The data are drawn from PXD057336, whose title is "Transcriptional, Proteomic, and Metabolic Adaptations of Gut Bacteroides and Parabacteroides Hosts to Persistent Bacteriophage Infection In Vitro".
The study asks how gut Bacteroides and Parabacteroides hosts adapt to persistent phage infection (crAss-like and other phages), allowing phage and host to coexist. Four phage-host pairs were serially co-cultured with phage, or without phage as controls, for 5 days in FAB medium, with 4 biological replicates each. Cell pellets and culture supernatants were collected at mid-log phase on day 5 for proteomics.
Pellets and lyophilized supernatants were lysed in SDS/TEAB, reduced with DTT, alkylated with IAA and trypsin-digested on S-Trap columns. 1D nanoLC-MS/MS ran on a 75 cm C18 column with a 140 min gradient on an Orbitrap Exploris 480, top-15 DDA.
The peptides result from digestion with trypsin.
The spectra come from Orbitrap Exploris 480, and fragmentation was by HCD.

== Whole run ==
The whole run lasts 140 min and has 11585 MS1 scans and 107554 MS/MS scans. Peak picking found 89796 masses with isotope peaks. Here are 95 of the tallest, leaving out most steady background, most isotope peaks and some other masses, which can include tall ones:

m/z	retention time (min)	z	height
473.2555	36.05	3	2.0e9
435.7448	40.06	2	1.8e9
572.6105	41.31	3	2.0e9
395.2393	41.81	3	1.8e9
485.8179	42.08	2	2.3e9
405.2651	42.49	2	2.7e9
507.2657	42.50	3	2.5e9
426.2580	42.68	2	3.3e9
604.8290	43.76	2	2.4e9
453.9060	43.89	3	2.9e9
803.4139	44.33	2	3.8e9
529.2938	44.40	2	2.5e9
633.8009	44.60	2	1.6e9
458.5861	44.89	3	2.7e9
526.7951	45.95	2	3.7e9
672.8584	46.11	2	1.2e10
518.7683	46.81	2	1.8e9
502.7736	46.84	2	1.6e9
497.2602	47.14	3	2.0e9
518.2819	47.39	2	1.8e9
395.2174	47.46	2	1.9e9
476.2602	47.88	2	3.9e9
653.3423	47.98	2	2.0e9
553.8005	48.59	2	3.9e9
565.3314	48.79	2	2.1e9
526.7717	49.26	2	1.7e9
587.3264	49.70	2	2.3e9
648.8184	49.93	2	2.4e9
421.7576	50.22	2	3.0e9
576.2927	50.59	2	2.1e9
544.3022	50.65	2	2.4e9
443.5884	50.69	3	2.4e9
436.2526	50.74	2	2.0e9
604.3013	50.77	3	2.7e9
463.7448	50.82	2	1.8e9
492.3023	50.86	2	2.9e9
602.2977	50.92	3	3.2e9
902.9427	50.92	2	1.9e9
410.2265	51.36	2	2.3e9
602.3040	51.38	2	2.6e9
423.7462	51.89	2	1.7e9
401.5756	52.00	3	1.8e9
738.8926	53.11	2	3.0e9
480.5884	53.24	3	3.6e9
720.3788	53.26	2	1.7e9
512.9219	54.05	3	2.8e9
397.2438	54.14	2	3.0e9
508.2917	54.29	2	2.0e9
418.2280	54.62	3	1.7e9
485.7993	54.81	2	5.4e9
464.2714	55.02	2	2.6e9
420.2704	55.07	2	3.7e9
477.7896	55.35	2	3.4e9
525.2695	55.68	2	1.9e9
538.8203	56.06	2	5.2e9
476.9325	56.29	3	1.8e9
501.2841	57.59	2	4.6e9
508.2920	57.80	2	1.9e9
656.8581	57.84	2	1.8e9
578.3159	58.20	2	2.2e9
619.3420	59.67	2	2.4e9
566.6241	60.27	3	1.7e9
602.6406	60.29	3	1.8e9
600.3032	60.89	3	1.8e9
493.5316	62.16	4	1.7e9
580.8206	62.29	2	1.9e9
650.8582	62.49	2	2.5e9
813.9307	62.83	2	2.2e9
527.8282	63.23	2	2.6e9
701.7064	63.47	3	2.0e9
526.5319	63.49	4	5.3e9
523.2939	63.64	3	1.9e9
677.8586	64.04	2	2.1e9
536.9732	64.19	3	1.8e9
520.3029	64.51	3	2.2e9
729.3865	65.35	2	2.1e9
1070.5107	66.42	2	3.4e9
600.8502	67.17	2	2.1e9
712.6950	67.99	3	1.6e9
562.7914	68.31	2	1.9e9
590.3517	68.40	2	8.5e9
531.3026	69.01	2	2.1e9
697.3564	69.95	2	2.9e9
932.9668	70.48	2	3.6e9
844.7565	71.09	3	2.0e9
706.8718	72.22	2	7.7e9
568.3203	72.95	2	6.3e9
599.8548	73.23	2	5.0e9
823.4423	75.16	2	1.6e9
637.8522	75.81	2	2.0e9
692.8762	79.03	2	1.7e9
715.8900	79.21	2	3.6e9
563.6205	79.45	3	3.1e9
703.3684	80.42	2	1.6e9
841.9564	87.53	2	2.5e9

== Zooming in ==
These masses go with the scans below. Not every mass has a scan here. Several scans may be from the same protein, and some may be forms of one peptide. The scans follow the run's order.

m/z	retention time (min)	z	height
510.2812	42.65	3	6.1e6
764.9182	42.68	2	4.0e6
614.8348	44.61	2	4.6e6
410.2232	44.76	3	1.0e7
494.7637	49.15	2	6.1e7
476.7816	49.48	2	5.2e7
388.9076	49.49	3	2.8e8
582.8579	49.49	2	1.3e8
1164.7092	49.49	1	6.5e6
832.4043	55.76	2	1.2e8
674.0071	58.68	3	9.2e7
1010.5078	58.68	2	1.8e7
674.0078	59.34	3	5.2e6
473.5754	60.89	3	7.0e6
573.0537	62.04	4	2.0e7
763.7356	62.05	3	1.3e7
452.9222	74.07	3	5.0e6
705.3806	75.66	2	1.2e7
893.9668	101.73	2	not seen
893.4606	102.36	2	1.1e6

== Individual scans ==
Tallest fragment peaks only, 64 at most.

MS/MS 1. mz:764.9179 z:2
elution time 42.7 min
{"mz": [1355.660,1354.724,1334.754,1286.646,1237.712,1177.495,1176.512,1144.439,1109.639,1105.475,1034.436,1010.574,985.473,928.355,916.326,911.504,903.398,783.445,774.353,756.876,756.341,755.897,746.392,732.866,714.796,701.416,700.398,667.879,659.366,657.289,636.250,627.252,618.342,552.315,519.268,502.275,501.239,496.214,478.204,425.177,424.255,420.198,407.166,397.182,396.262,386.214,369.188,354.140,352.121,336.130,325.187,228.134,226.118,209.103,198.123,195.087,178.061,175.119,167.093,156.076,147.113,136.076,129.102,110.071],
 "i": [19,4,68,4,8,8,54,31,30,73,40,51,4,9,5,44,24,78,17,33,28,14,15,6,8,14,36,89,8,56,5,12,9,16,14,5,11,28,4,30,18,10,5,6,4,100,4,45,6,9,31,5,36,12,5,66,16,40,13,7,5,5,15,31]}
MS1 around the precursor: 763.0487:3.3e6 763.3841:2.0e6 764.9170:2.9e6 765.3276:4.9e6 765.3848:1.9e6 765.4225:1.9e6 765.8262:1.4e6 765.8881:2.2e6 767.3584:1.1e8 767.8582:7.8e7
Leading candidate: GHPQVVQPAIQQAR (99%)
Interpreted peaks:
667.879 y12 2+
783.445 y7
1334.754 y12
195.087 b2
1010.574 y9
911.504 y8
175.119 y1
110.071 imm H
325.187 int PQV
1109.639 y10
424.255 int PQVV
552.315 int PQVVQ
746.392 b7
519.268 b5
167.093 a2
420.198 b4
659.366 y12-NH3 2+
502.275 y4
1354.724 b13
Another precursor seems to contribute: TDHAAMEC(+57.02)IDPNR, charge 2, m/z 765.33; its peaks: b3 354.140, y3 386.214, b4 425.177, b5 496.214, y4 501.239, b6 627.252, y6 774.353, y7 903.398, b8 916.326, y8 1034.436, y9 1105.475, b10 1144.439, y10 1176.512

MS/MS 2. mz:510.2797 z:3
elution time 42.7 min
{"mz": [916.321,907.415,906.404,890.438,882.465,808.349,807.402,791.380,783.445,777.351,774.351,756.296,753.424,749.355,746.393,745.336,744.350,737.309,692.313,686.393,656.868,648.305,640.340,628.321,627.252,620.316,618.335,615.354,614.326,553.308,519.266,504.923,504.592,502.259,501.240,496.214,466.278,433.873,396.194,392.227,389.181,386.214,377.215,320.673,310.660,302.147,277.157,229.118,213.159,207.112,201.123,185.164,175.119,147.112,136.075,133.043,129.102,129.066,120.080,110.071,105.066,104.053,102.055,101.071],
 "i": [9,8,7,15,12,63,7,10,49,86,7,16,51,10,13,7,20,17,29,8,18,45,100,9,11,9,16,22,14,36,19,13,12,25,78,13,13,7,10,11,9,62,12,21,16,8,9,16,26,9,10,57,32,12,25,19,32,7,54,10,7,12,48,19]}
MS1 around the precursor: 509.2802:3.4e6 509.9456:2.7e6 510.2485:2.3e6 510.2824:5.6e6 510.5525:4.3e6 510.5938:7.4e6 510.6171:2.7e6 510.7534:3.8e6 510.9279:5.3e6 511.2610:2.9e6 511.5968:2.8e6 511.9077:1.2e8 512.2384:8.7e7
The same neutral mass as scan 1, at another charge and at about the same time. The peaks in common include scan 1's b5, b7, y1 and y7.
Leading candidate: GHPQVVQPAIQQAR (90%)
Interpreted peaks:
783.445 y7
175.119 y1
615.354 y5
519.266 b5
101.071 imm Q
618.335 b6
746.393 b7
392.227 y7 2+
110.071 imm H
686.393 y6
Another precursor seems to contribute: SREQFELSSYKR, charge 3, m/z 510.59; its peaks: y3 466.278, b4 501.240, y4 553.308, y5 640.340, b5 648.305, y6 753.424, b6 777.351, y7 882.465, b7 890.438

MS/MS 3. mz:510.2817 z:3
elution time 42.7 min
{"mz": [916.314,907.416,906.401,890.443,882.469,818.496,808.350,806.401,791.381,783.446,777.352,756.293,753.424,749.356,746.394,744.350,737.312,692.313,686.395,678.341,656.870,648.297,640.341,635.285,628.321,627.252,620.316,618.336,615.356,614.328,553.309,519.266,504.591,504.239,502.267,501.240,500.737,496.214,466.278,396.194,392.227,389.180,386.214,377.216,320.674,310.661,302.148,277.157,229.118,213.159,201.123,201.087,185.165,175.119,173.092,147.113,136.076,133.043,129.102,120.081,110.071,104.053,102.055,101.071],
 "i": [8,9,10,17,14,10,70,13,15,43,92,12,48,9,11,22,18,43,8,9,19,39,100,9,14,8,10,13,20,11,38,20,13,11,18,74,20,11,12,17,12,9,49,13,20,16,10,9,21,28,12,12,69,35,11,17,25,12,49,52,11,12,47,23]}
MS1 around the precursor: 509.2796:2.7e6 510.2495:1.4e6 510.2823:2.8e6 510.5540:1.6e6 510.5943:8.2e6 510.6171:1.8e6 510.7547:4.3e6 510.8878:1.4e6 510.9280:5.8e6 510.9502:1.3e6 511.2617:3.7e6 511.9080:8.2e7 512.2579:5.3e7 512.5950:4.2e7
Same neutral mass as scan 1, in a different charge state and at about the same time. Shared peaks include that scan's b5, b7, y1, y4 and y7.
Leading candidate: GHPQVVQPAIQQAR (90%)
Interpreted peaks:
783.446 y7
175.119 y1
101.071 imm Q
615.356 y5
519.266 b5
502.267 y4
618.336 b6
392.227 y7 2+
746.394 b7
110.071 imm H
686.395 y6
Another precursor seems to contribute: SREQFELSSYKR, charge 3, m/z 510.59; its peaks: y3 466.278, b4 501.240, y4 553.309, y5 640.341, y6 753.424, b6 777.352, y7 882.469

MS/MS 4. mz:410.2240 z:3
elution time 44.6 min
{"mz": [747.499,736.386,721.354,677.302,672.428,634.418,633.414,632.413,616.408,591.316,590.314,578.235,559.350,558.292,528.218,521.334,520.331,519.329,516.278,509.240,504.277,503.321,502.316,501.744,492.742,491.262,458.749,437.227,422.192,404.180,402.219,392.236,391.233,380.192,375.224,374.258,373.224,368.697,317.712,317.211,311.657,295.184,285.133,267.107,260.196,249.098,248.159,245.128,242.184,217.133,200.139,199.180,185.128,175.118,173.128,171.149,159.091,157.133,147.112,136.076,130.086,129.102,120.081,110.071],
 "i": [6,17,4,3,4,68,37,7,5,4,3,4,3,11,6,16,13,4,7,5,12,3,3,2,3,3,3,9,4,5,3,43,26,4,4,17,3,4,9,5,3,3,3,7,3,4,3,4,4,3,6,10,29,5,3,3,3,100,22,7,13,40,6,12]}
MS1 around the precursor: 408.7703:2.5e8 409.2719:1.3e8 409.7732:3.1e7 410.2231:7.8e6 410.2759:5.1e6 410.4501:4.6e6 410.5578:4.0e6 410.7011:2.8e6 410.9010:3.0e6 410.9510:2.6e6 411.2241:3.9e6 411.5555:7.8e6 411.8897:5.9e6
Leading candidate: LLEHPEYVTK (99%)
Interpreted peaks:
129.102 y1-H2O
147.112 y1
736.386 y6
130.086 y1-NH3
110.071 imm H
558.292 y9 2+
199.180 a2
437.227 y7 2+
136.076 imm Y
368.697 y6 2+
492.742 y8-H2O 2+
248.159 y2
311.657 y5-NH3 2+
491.262 b8 2+
501.744 y8 2+

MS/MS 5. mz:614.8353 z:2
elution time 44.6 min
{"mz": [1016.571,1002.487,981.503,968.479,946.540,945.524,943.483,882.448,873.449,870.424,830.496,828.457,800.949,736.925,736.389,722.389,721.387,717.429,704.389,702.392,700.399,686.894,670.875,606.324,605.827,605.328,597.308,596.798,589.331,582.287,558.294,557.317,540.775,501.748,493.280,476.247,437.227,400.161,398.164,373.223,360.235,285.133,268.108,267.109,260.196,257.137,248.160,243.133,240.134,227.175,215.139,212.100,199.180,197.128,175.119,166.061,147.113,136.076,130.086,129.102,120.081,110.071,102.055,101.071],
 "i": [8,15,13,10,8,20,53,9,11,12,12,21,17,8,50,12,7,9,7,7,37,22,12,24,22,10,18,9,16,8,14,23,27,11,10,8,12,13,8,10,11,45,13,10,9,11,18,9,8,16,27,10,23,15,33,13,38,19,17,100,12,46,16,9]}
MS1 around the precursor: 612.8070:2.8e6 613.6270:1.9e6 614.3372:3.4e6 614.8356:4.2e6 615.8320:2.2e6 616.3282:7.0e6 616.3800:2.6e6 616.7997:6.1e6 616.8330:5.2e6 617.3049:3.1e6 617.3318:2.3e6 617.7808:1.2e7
The same neutral mass as scan 4, at another charge and at about the same time. The peaks in common include scan 4's y1, y2, y6, y7 2+, y8 2+ and y9 2+.
Leading candidate: LLEHPEYVTK (99%)
Interpreted peaks:
129.102 y1-H2O
736.389 y6
110.071 imm H
147.113 y1
606.324 p-NH3 2+
199.180 a2
605.827 p-H2O 2+
136.076 imm Y
248.160 y2
130.086 y1-NH3
227.175 b2
102.055 imm E
1002.487 y8
558.294 y9 2+
981.503 b8
437.227 y7 2+
501.748 y8 2+
873.449 y7
493.280 b4
Another precursor seems to contribute: FHDQPVSIER, charge 2, m/z 614.31; its peaks: y1 175.119, b2 285.133, b3 400.161, y6 700.399, y7 828.457, y8 943.483

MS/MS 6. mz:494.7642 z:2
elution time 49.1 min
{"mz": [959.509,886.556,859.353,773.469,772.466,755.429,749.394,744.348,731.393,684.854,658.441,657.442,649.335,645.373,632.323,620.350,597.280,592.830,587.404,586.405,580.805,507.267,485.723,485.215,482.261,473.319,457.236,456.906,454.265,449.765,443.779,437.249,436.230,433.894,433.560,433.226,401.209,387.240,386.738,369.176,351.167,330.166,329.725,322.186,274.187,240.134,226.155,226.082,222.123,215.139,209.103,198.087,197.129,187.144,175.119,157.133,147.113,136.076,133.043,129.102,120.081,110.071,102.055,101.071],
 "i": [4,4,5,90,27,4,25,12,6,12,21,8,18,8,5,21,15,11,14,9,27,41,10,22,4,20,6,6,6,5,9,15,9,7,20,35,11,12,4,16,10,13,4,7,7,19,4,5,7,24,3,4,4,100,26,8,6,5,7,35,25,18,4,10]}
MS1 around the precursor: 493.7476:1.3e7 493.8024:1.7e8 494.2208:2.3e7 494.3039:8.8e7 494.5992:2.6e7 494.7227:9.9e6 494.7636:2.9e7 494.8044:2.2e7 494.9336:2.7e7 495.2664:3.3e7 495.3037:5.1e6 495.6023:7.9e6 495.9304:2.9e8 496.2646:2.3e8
Leading candidate: (-17.03)-QKEIANFR (99%)
Interpreted peaks:
507.267 y4
175.119 y1
749.394 y6
120.081 imm F
620.350 y5
240.134 b2
649.335 b6-H2O
369.176 b3
101.071 imm Q
351.167 b3-H2O
436.230 y3
222.123 b2-H2O
322.186 y2
454.265 a4
482.261 b4
102.055 imm E
Another precursor seems to contribute: TLDALGLRK, charge 2, m/z 493.80; its peaks: y1 147.113, b2 215.139, b3 330.166, y4 473.319, y5 586.405, y6 657.442, y7 772.466

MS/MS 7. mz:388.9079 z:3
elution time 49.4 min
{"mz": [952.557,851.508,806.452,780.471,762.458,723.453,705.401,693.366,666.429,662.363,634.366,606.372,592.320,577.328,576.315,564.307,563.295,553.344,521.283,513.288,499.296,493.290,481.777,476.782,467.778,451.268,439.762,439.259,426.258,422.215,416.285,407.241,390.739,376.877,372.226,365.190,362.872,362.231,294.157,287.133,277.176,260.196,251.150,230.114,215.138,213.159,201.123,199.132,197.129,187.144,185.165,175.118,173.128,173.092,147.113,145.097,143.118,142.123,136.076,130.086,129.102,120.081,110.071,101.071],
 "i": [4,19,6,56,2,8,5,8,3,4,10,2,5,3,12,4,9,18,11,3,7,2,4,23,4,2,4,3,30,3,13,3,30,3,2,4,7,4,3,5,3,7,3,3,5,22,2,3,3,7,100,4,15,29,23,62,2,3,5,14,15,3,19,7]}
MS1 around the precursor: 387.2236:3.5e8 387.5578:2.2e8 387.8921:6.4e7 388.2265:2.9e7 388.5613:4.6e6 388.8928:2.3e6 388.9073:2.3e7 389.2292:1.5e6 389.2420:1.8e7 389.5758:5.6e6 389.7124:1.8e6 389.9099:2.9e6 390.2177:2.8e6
Leading candidate: VITAGGIHGVIK (99%)
Interpreted peaks:
185.165 a2
145.097 int TA-CO
780.471 y8
426.258 y9 2+
390.739 y8 2+
173.092 int TA
476.782 y10 2+
147.113 y1
213.159 b2
110.071 imm H
851.508 y9
553.344 y5
129.102 y1-H2O
130.086 y1-NH3
416.285 y4
723.453 y7
260.196 y2
187.144 int IT-CO
806.452 b9
215.138 int IT
287.133 int TAGG
362.231 y7 2+
952.557 y10
467.778 y10-H2O 2+
365.190 int GGIH
277.176 y5 2+
197.129 int IT-H2O
407.241 int IHGV
251.150 int IH
666.429 y6
294.157 int HGV
230.114 int TAG

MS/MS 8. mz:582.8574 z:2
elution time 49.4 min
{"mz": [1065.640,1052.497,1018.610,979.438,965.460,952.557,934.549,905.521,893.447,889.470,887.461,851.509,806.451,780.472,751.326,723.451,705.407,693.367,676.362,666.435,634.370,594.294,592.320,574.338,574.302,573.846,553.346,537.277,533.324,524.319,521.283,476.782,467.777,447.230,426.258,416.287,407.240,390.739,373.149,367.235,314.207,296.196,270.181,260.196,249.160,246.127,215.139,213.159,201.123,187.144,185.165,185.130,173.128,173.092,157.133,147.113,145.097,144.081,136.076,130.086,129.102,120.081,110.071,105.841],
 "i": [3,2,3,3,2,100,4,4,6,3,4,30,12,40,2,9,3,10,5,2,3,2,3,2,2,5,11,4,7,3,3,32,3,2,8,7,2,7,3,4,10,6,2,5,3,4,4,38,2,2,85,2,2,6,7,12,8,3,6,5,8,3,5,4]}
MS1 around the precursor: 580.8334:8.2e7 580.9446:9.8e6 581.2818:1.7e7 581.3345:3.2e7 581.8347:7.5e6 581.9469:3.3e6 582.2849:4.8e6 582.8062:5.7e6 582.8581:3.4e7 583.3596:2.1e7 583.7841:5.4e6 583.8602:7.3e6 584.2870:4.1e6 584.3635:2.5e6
The same neutral mass as scan 7, at another charge and at about the same time. Recurring here: scan 7's y6, y7, y8, y8 2+, y9, y9 2+, y10 and y10 2+.
Leading candidate: VITAGGIHGVIK (99%)
Interpreted peaks:
952.557 y10
185.165 a2
780.472 y8
213.159 b2
476.782 y10 2+
851.509 y9
147.113 y1
806.451 b9
553.346 y5
314.207 b3
723.451 y7
145.097 int TA-CO
129.102 y1-H2O
426.258 y9 2+
533.324 y11 2+
390.739 y8 2+
416.287 y4
173.092 int TA
296.196 b3-H2O
130.086 y1-NH3
110.071 imm H
260.196 y2
215.139 int IT
934.549 y10-H2O
367.235 b4-H2O
905.521 b10
1065.640 y11
524.319 y11-H2O 2+
467.777 y10-H2O 2+
1018.610 b11
270.181 int GVI
187.144 int IT-CO
666.435 y6
407.240 int IHGV

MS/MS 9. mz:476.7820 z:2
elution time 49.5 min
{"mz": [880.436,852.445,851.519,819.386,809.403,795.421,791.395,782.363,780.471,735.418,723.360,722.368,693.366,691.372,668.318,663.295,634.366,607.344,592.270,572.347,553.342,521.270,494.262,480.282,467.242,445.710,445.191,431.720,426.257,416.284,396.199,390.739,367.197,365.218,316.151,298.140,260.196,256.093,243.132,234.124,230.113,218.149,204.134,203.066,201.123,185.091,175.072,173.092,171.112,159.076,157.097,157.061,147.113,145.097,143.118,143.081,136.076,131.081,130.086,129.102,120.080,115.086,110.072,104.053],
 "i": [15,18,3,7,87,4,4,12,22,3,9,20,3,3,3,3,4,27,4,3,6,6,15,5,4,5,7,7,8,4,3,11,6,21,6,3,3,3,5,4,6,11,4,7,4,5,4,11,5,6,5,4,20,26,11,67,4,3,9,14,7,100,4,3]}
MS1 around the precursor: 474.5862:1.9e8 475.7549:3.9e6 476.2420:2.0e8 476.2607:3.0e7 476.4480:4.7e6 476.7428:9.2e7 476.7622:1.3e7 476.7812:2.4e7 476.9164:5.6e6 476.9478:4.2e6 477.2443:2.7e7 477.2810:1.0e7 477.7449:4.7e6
Against scan 8, the neutral mass is about 212.15 Da lighter. The two peak together, so the shorter may have broken off the longer in the ion source. Shared peaks include scan 8's y1, y2, y4, y5, y8, y8 2+ and y9 2+. Shifted by that mass: that scan's b10 to 693.366 (b8 here).
Leading candidate: TAGGIHGVIK (99%)
Interpreted peaks:
145.097 a2
780.471 y8
147.113 y1
129.102 y1-H2O
390.739 y8 2+
173.092 b2
130.086 y1-NH3
426.257 y9 2+
553.342 y5
230.113 b3
110.072 imm H
416.284 y4
693.366 b8
260.196 y2

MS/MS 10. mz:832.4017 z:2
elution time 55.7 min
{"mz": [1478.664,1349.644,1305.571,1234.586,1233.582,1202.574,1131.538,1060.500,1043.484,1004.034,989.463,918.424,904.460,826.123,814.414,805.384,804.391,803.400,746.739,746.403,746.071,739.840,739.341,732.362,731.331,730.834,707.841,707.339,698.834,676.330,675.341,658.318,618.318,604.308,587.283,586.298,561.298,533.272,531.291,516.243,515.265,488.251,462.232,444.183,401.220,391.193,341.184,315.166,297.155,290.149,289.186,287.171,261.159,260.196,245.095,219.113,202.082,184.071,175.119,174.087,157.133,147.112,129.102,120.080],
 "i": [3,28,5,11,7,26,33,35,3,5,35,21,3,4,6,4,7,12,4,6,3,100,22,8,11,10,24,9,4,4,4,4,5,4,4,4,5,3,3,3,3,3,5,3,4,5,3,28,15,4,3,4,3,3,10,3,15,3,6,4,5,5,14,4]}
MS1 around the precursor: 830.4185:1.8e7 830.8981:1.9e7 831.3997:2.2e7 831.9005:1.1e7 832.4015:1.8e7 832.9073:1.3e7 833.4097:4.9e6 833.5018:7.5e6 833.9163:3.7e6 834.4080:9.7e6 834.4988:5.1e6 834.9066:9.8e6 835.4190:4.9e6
Leading candidate: NSIFAAAADANSNQAAK (99%)
Interpreted peaks:
1060.500 y11
989.463 y10
1131.538 y12
1349.644 y14
315.166 b3
1202.574 y13
918.424 y9
202.082 b2
297.155 b3-H2O
129.102 y1-H2O
803.400 y8
732.362 y7
147.112 y1
462.232 b4
618.318 y6
120.080 imm F
587.283 b6-NH3
287.171 a3
604.308 b6
675.341 b7
586.298 b6-H2O
290.149 int FAA
658.318 b7-NH3
174.087 a2
184.071 b2-H2O
533.272 b5
289.186 y3
516.243 b5-NH3
219.113 int FA
531.291 y5
261.159 int IF
444.183 int NSNQ
515.265 b5-H2O

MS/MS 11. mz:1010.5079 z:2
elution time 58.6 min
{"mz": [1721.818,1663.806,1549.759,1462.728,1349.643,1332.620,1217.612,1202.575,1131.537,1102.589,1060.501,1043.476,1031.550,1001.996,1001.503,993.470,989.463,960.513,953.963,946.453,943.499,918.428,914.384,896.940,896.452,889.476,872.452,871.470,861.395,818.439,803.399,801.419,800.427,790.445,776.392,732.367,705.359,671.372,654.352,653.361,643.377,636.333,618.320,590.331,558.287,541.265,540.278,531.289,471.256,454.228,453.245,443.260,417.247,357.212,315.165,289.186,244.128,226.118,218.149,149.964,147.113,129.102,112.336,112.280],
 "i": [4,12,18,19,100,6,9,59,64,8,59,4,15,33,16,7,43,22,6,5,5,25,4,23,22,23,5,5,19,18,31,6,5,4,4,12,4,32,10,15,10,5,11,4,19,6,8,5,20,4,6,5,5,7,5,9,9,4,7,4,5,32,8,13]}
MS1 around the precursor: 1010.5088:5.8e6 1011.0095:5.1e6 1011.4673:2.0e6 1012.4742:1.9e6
Against scan 10, the neutral mass is about 356.21 Da heavier. Shared peaks include scan 10's y7, y8, y9, y10, y11, y12, y13 and y14. Moved by the same mass: that scan's b2 to 558.287 (b5 here), b3 to 671.372 (b6 here), b4 to 818.439 (b7 here), b5 to 889.476 (b8 here), b6 to 960.513 (b9 here).
Leading candidate: IDKNSIFAAAADANSNQAAK (99%)
Interpreted peaks:
1349.643 y14
1131.537 y12
1060.501 y11
1202.575 y13
989.463 y10
1001.996 p-NH3 2+
671.372 b6
129.102 y1-H2O
803.399 y8
918.428 y9
889.476 b8
960.513 b9
896.452 y18 2+
471.256 b4
558.287 b5
1462.728 y15
1549.759 y16
818.439 b7
1001.503 p-H2O 2+
653.361 b6-H2O
1031.550 b10
1663.806 y17
732.367 y7
618.320 y6
643.377 a6
1217.612 b12
244.128 int DK
289.186 y3
1102.589 b11
540.278 b5-H2O
218.149 y2
357.212 b3
953.963 y19 2+
541.265 b5-NH3
453.245 b4-H2O
1332.620 y14-NH3
801.419 b7-NH3
871.470 b8-H2O
315.165 int NSI
531.289 y5
872.452 b8-NH3
800.427 b7-H2O
417.247 y4
147.113 y1
443.260 a4
1043.476 y11-NH3
790.445 a7
454.228 b4-NH3

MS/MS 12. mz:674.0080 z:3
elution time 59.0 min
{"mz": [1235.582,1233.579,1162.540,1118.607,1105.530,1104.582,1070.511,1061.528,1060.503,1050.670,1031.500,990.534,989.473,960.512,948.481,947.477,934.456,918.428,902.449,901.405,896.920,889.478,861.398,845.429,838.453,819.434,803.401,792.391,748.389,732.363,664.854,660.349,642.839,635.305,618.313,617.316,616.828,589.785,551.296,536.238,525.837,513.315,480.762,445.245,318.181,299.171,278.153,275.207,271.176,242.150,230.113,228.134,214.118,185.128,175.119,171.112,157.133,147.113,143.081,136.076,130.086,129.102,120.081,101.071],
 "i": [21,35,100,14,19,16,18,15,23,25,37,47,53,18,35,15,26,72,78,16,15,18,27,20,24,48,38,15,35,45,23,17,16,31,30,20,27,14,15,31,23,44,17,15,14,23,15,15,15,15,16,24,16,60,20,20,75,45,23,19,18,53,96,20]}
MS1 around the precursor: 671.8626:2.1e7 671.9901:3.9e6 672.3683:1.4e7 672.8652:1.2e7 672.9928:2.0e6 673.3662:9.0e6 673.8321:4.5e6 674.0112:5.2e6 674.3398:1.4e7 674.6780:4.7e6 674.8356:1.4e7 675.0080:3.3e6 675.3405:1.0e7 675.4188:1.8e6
Same neutral mass as scan 11, in a different charge state and at about the same time. Recurring here: that scan's b8, b9, y1, y7, y8, y9, y10 and y11.
Leading candidate: IDKNSIFAAAADANSNQAAK (90%)
Interpreted peaks:
120.081 imm F
918.428 y9
129.102 y1-H2O
989.473 y10
147.113 y1
732.363 y7
803.401 y8
1060.503 y11
101.071 imm Q
960.512 b9
130.086 y1-NH3
889.478 b8
480.762 b9 2+
214.118 int AAA
901.405 y9-NH3
271.176 y3-H2O
445.245 b8 2+
Another precursor seems to contribute: LAGGNDALVEEMK, charge 2, m/z 673.83; its peaks: b2 185.128, b3 242.150, y2 278.153, b4 299.171, y4 536.238, y5 635.305, y6 748.389, y7 819.434, y8 934.456, y11 1162.540, y12 1233.579

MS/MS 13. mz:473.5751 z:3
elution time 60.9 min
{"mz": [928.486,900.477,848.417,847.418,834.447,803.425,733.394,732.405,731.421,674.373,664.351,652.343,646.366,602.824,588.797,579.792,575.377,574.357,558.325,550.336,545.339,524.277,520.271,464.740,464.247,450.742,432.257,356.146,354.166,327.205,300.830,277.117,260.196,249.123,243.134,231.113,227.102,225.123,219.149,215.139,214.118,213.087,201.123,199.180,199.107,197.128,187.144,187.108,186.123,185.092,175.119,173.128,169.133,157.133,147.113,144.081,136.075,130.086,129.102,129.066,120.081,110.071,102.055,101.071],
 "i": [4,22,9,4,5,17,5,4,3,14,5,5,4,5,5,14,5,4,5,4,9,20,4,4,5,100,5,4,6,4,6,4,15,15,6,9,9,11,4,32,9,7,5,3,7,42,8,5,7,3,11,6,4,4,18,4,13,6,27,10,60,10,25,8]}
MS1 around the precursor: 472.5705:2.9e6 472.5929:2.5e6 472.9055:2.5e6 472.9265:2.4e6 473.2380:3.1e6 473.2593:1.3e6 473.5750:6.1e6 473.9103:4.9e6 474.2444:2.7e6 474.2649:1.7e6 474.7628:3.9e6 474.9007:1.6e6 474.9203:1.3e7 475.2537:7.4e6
Leading candidate: EIEFPEELKER (99%)
Interpreted peaks:
450.742 y7 2+
120.081 imm F
215.139 a2
102.055 a1
900.477 y7
524.277 y8 2+
803.425 y6
249.123 int EF-CO
579.792 y9-H2O 2+
175.119 y1
225.123 b2-H2O
227.102 int PE
545.339 y4
199.107 int PE-CO
354.166 b3-H2O
243.134 b2
432.257 y3
588.797 y9 2+
356.146 int PEE
277.117 int EF

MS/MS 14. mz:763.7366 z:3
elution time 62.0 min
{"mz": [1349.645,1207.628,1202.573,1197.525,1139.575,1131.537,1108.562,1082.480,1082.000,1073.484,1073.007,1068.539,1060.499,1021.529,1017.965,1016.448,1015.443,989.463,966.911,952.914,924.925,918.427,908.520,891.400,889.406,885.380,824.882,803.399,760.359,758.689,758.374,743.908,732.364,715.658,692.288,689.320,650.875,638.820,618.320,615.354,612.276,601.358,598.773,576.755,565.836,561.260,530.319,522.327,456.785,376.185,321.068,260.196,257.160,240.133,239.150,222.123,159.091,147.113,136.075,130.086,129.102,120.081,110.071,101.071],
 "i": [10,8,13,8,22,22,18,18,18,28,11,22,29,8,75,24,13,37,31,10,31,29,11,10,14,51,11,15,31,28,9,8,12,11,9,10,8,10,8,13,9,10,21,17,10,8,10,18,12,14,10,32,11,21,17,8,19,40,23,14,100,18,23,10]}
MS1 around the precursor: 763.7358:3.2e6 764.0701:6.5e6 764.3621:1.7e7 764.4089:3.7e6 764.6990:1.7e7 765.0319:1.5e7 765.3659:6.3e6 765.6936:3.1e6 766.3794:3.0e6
Compared with scan 12, the neutral mass is about 269.19 Da heavier. Shared peaks include scan 12's y1, y7, y8, y9, y10 and y11. Shifted by that mass, divided by the ion's charge: that scan's b9 2+ to 615.354 (b11 2+ here).
Leading candidate: IRIDKNSIFAAAADANSNQAAK (90%)
Interpreted peaks:
129.102 y1-H2O
147.113 y1
989.463 y10
1060.499 y11
918.427 y9
1131.537 y12
120.081 imm F
803.399 y8
130.086 y1-NH3
1202.573 y13
615.354 b11 2+
732.364 y7
101.071 imm Q
1349.645 y14
618.320 y6
743.908 b14 2+
650.875 b12 2+
Another precursor seems to contribute: KQWAEENEHAC(+57.02)SLADYVIK, charge 3, m/z 764.36; its peaks: b2 257.160, y2 260.196, y4 522.327, b8 1015.443, y9 1068.539, y10 1139.575

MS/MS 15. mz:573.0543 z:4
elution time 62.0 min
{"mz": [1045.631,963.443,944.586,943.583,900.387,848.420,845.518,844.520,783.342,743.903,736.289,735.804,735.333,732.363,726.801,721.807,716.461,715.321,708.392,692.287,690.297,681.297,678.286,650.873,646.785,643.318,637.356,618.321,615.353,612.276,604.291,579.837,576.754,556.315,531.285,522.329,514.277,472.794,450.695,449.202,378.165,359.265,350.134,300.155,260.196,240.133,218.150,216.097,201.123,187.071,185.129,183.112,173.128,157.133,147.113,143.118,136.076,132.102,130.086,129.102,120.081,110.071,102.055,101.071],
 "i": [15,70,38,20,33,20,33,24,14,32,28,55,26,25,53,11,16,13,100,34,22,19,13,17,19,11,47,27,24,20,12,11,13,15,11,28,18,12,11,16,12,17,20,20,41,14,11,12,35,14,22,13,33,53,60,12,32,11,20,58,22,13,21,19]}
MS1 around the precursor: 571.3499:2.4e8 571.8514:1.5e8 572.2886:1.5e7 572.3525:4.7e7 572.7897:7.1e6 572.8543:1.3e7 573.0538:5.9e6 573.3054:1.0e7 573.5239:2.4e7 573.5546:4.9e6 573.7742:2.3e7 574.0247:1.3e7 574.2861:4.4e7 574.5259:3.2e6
Same neutral mass as scan 14, in a different charge state and at about the same time. Shared peaks include that scan's b11 2+, b12 2+, b14 2+, y1, y6 and y7.
Leading candidate: IRIDKNSIFAAAADANSNQAAK (90%)
Interpreted peaks:
147.113 y1
129.102 y1-H2O
201.123 y2-NH3
743.903 b14 2+
618.321 y6
732.363 y7
615.353 b11 2+
120.081 imm F
130.086 y1-NH3
101.071 imm Q
650.873 b12 2+
531.285 y5
579.837 b10 2+
218.150 y2
Another precursor seems to contribute: KQWAEENEHAC(+57.02)SLADYVIK, charge 4, m/z 573.52; its peaks: y2 260.196, y3 359.265, b4 514.277, y4 522.329, y5 637.356, b5 643.318, y6 708.392

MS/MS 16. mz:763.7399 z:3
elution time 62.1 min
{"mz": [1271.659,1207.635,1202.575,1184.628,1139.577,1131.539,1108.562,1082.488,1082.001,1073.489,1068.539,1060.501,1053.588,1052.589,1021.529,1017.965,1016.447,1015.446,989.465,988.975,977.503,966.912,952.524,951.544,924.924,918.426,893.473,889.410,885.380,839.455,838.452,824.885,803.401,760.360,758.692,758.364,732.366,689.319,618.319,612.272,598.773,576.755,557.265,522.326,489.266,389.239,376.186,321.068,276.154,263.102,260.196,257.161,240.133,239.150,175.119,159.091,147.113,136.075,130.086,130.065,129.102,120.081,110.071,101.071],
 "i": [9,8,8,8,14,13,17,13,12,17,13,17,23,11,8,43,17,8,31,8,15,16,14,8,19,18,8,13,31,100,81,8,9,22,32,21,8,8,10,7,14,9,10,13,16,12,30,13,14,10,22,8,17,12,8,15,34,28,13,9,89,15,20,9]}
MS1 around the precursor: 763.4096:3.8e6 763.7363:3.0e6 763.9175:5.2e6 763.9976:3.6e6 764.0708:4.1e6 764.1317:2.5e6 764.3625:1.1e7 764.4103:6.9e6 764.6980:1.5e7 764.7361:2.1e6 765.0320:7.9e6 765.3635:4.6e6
Same neutral mass as scan 15, at another charge and at about the same time. Recurring here: that scan's y1, y6 and y7.
Leading candidate: IRIDKNSIFAAAADANSNQAAK (90%)
Interpreted peaks:
129.102 y1-H2O
147.113 y1
989.465 y10
918.426 y9
1060.501 y11
120.081 imm F
130.086 y1-NH3
1131.539 y12
557.265 y12-H2O 2+
618.319 y6
101.071 imm Q
803.401 y8
732.366 y7
1202.575 y13
Another precursor seems to contribute: KQWAEENEHAC(+57.02)SLADYVIK, charge 3, m/z 764.36; its peaks: b2 257.161, y2 260.196, y4 522.326, b8 1015.446, y9 1068.539, y10 1139.577

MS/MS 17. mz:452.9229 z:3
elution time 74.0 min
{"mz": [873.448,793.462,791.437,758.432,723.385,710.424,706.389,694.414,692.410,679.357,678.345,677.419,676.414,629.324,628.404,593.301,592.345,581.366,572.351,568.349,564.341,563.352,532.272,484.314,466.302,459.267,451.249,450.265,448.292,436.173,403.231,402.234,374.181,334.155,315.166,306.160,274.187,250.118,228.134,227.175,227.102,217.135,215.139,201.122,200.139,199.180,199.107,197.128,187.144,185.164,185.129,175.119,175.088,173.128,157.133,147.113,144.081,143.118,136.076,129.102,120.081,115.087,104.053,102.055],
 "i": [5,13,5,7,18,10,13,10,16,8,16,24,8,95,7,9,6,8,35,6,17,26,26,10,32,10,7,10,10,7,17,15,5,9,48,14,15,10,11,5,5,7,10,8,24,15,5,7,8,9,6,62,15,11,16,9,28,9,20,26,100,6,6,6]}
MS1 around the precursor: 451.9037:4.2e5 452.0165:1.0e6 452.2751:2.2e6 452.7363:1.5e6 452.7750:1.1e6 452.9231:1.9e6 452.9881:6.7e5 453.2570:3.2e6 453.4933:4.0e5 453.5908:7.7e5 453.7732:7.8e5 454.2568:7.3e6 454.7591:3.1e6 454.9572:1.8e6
Leading candidate: ELKLPFPEEVR (99%)
Interpreted peaks:
120.081 imm F
629.324 y5
175.119 y1
315.166 y5 2+
466.302 b4-H2O
563.352 b5-H2O
532.272 y4
403.231 y3
564.341 b5-NH3
274.187 y2
306.160 y5-H2O 2+
710.424 b6-H2O
484.314 b4
215.139 a2
581.366 b5
102.055 a1
227.102 int PE
199.107 int PE-CO
873.448 y7

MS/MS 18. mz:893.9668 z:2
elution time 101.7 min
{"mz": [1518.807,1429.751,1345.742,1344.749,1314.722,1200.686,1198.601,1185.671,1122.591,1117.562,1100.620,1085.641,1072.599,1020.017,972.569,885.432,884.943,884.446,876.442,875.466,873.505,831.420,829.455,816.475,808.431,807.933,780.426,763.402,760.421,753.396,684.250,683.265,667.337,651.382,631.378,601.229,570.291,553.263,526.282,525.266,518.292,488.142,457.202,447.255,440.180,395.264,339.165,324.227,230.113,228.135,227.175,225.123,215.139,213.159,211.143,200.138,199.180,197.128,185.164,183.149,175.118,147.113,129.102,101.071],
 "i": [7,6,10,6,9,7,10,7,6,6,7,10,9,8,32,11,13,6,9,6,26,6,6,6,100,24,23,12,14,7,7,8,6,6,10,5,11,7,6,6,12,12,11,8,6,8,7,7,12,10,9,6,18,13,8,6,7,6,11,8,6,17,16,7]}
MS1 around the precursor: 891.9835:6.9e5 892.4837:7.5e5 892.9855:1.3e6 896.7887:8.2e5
Leading candidate: EINDNDIVLEIASNVK as its M+1 isotope (99%)
Interpreted peaks:
972.569 y9
873.505 y8
215.139 a2
147.113 y1
129.102 y1-H2O
760.421 y7
884.943 p-NH3 2+
763.402 y14-H2O 2+
518.292 y5
457.202 int INDN
631.378 y6
1085.641 y10
1314.722 y12
447.255 y4
683.265 b6-H2O
1200.686 y11
339.165 b3-H2O
684.250 b6-NH3
1429.751 y13
225.123 b2-H2O

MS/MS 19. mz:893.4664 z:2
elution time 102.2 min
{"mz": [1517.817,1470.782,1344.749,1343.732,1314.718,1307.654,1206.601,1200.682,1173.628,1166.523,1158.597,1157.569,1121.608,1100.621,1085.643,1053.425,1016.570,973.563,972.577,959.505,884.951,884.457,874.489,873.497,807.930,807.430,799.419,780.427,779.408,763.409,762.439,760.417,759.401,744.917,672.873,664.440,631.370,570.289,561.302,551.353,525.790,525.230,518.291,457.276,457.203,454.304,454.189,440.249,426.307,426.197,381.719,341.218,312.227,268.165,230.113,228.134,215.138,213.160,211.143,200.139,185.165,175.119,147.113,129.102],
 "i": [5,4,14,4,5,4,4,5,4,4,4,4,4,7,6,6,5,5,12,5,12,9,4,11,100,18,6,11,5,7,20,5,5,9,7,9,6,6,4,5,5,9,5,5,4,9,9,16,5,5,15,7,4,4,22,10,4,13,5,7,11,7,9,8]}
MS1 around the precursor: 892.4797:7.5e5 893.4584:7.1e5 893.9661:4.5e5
Leading candidate: EINDNDIVLEIASNVK (99%)
Interpreted peaks:
972.577 y9
884.951 p-NH3 2+
873.497 y8
454.189 b4-H2O
147.113 y1
884.457 p-H2O 2+
129.102 y1-H2O
763.409 y14-H2O 2+
631.370 y6
1085.643 y10
760.417 y7
518.291 y5
1200.682 y11
1314.718 y12
215.138 a2

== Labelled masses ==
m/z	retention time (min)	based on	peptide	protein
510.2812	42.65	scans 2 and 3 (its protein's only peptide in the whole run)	GHPQVVQPAIQQAR	NADH:ubiquinone reductase (non-electrogenic) (A0A6N2TUT4) (rests on one peptide)
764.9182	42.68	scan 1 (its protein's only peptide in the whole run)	GHPQVVQPAIQQAR	NADH:ubiquinone reductase (non-electrogenic) (A0A6N2TUT4) (rests on one peptide)
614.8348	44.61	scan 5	LLEHPEYVTK	DUF4157 domain-containing protein (A0A414LI26)
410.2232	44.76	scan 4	LLEHPEYVTK	DUF4157 domain-containing protein (A0A414LI26)
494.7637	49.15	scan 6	(-17.03)-QKEIANFR	yajC
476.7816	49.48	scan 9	TAGGIHGVIK	yajC
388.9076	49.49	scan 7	VITAGGIHGVIK	yajC
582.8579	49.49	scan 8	VITAGGIHGVIK	yajC
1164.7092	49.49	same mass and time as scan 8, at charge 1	VITAGGIHGVIK	yajC
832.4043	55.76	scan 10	NSIFAAAADANSNQAAK	yajC
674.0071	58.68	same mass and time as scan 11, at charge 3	IDKNSIFAAAADANSNQAAK	yajC
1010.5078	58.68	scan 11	IDKNSIFAAAADANSNQAAK	yajC
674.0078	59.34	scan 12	IDKNSIFAAAADANSNQAAK	yajC
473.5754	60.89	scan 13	EIEFPEELKER	DUF4157 domain-containing protein (A0A414LI26)
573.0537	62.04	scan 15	IRIDKNSIFAAAADANSNQAAK	yajC
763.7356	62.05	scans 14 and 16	IRIDKNSIFAAAADANSNQAAK	yajC
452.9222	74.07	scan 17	ELKLPFPEEVR	DUF4157 domain-containing protein (A0A414LI26)
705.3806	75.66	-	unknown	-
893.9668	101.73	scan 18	EINDNDIVLEIASNVK as its M+1 isotope	yajC
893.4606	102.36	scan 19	EINDNDIVLEIASNVK	yajC

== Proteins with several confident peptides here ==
- Scans 4, 5, 13 and 17: 3 peptides of DUF4157 domain-containing protein (DW712_02965, A0A414LI26, Bacteroides intestinalis). These scans cover residues 111-121, 148-157 and 190-200 of its 323 residues.
- Scans 6, 7, 8, 9, 10, 11, 12, 14, 15, 16, 18 and 19: 7 peptides of Sec translocon accessory complex subunit YajC (yajC, A0A139KML9, Bacteroides intestinalis). These scans cover residues 44-51 and 60-109 of its 109 residues.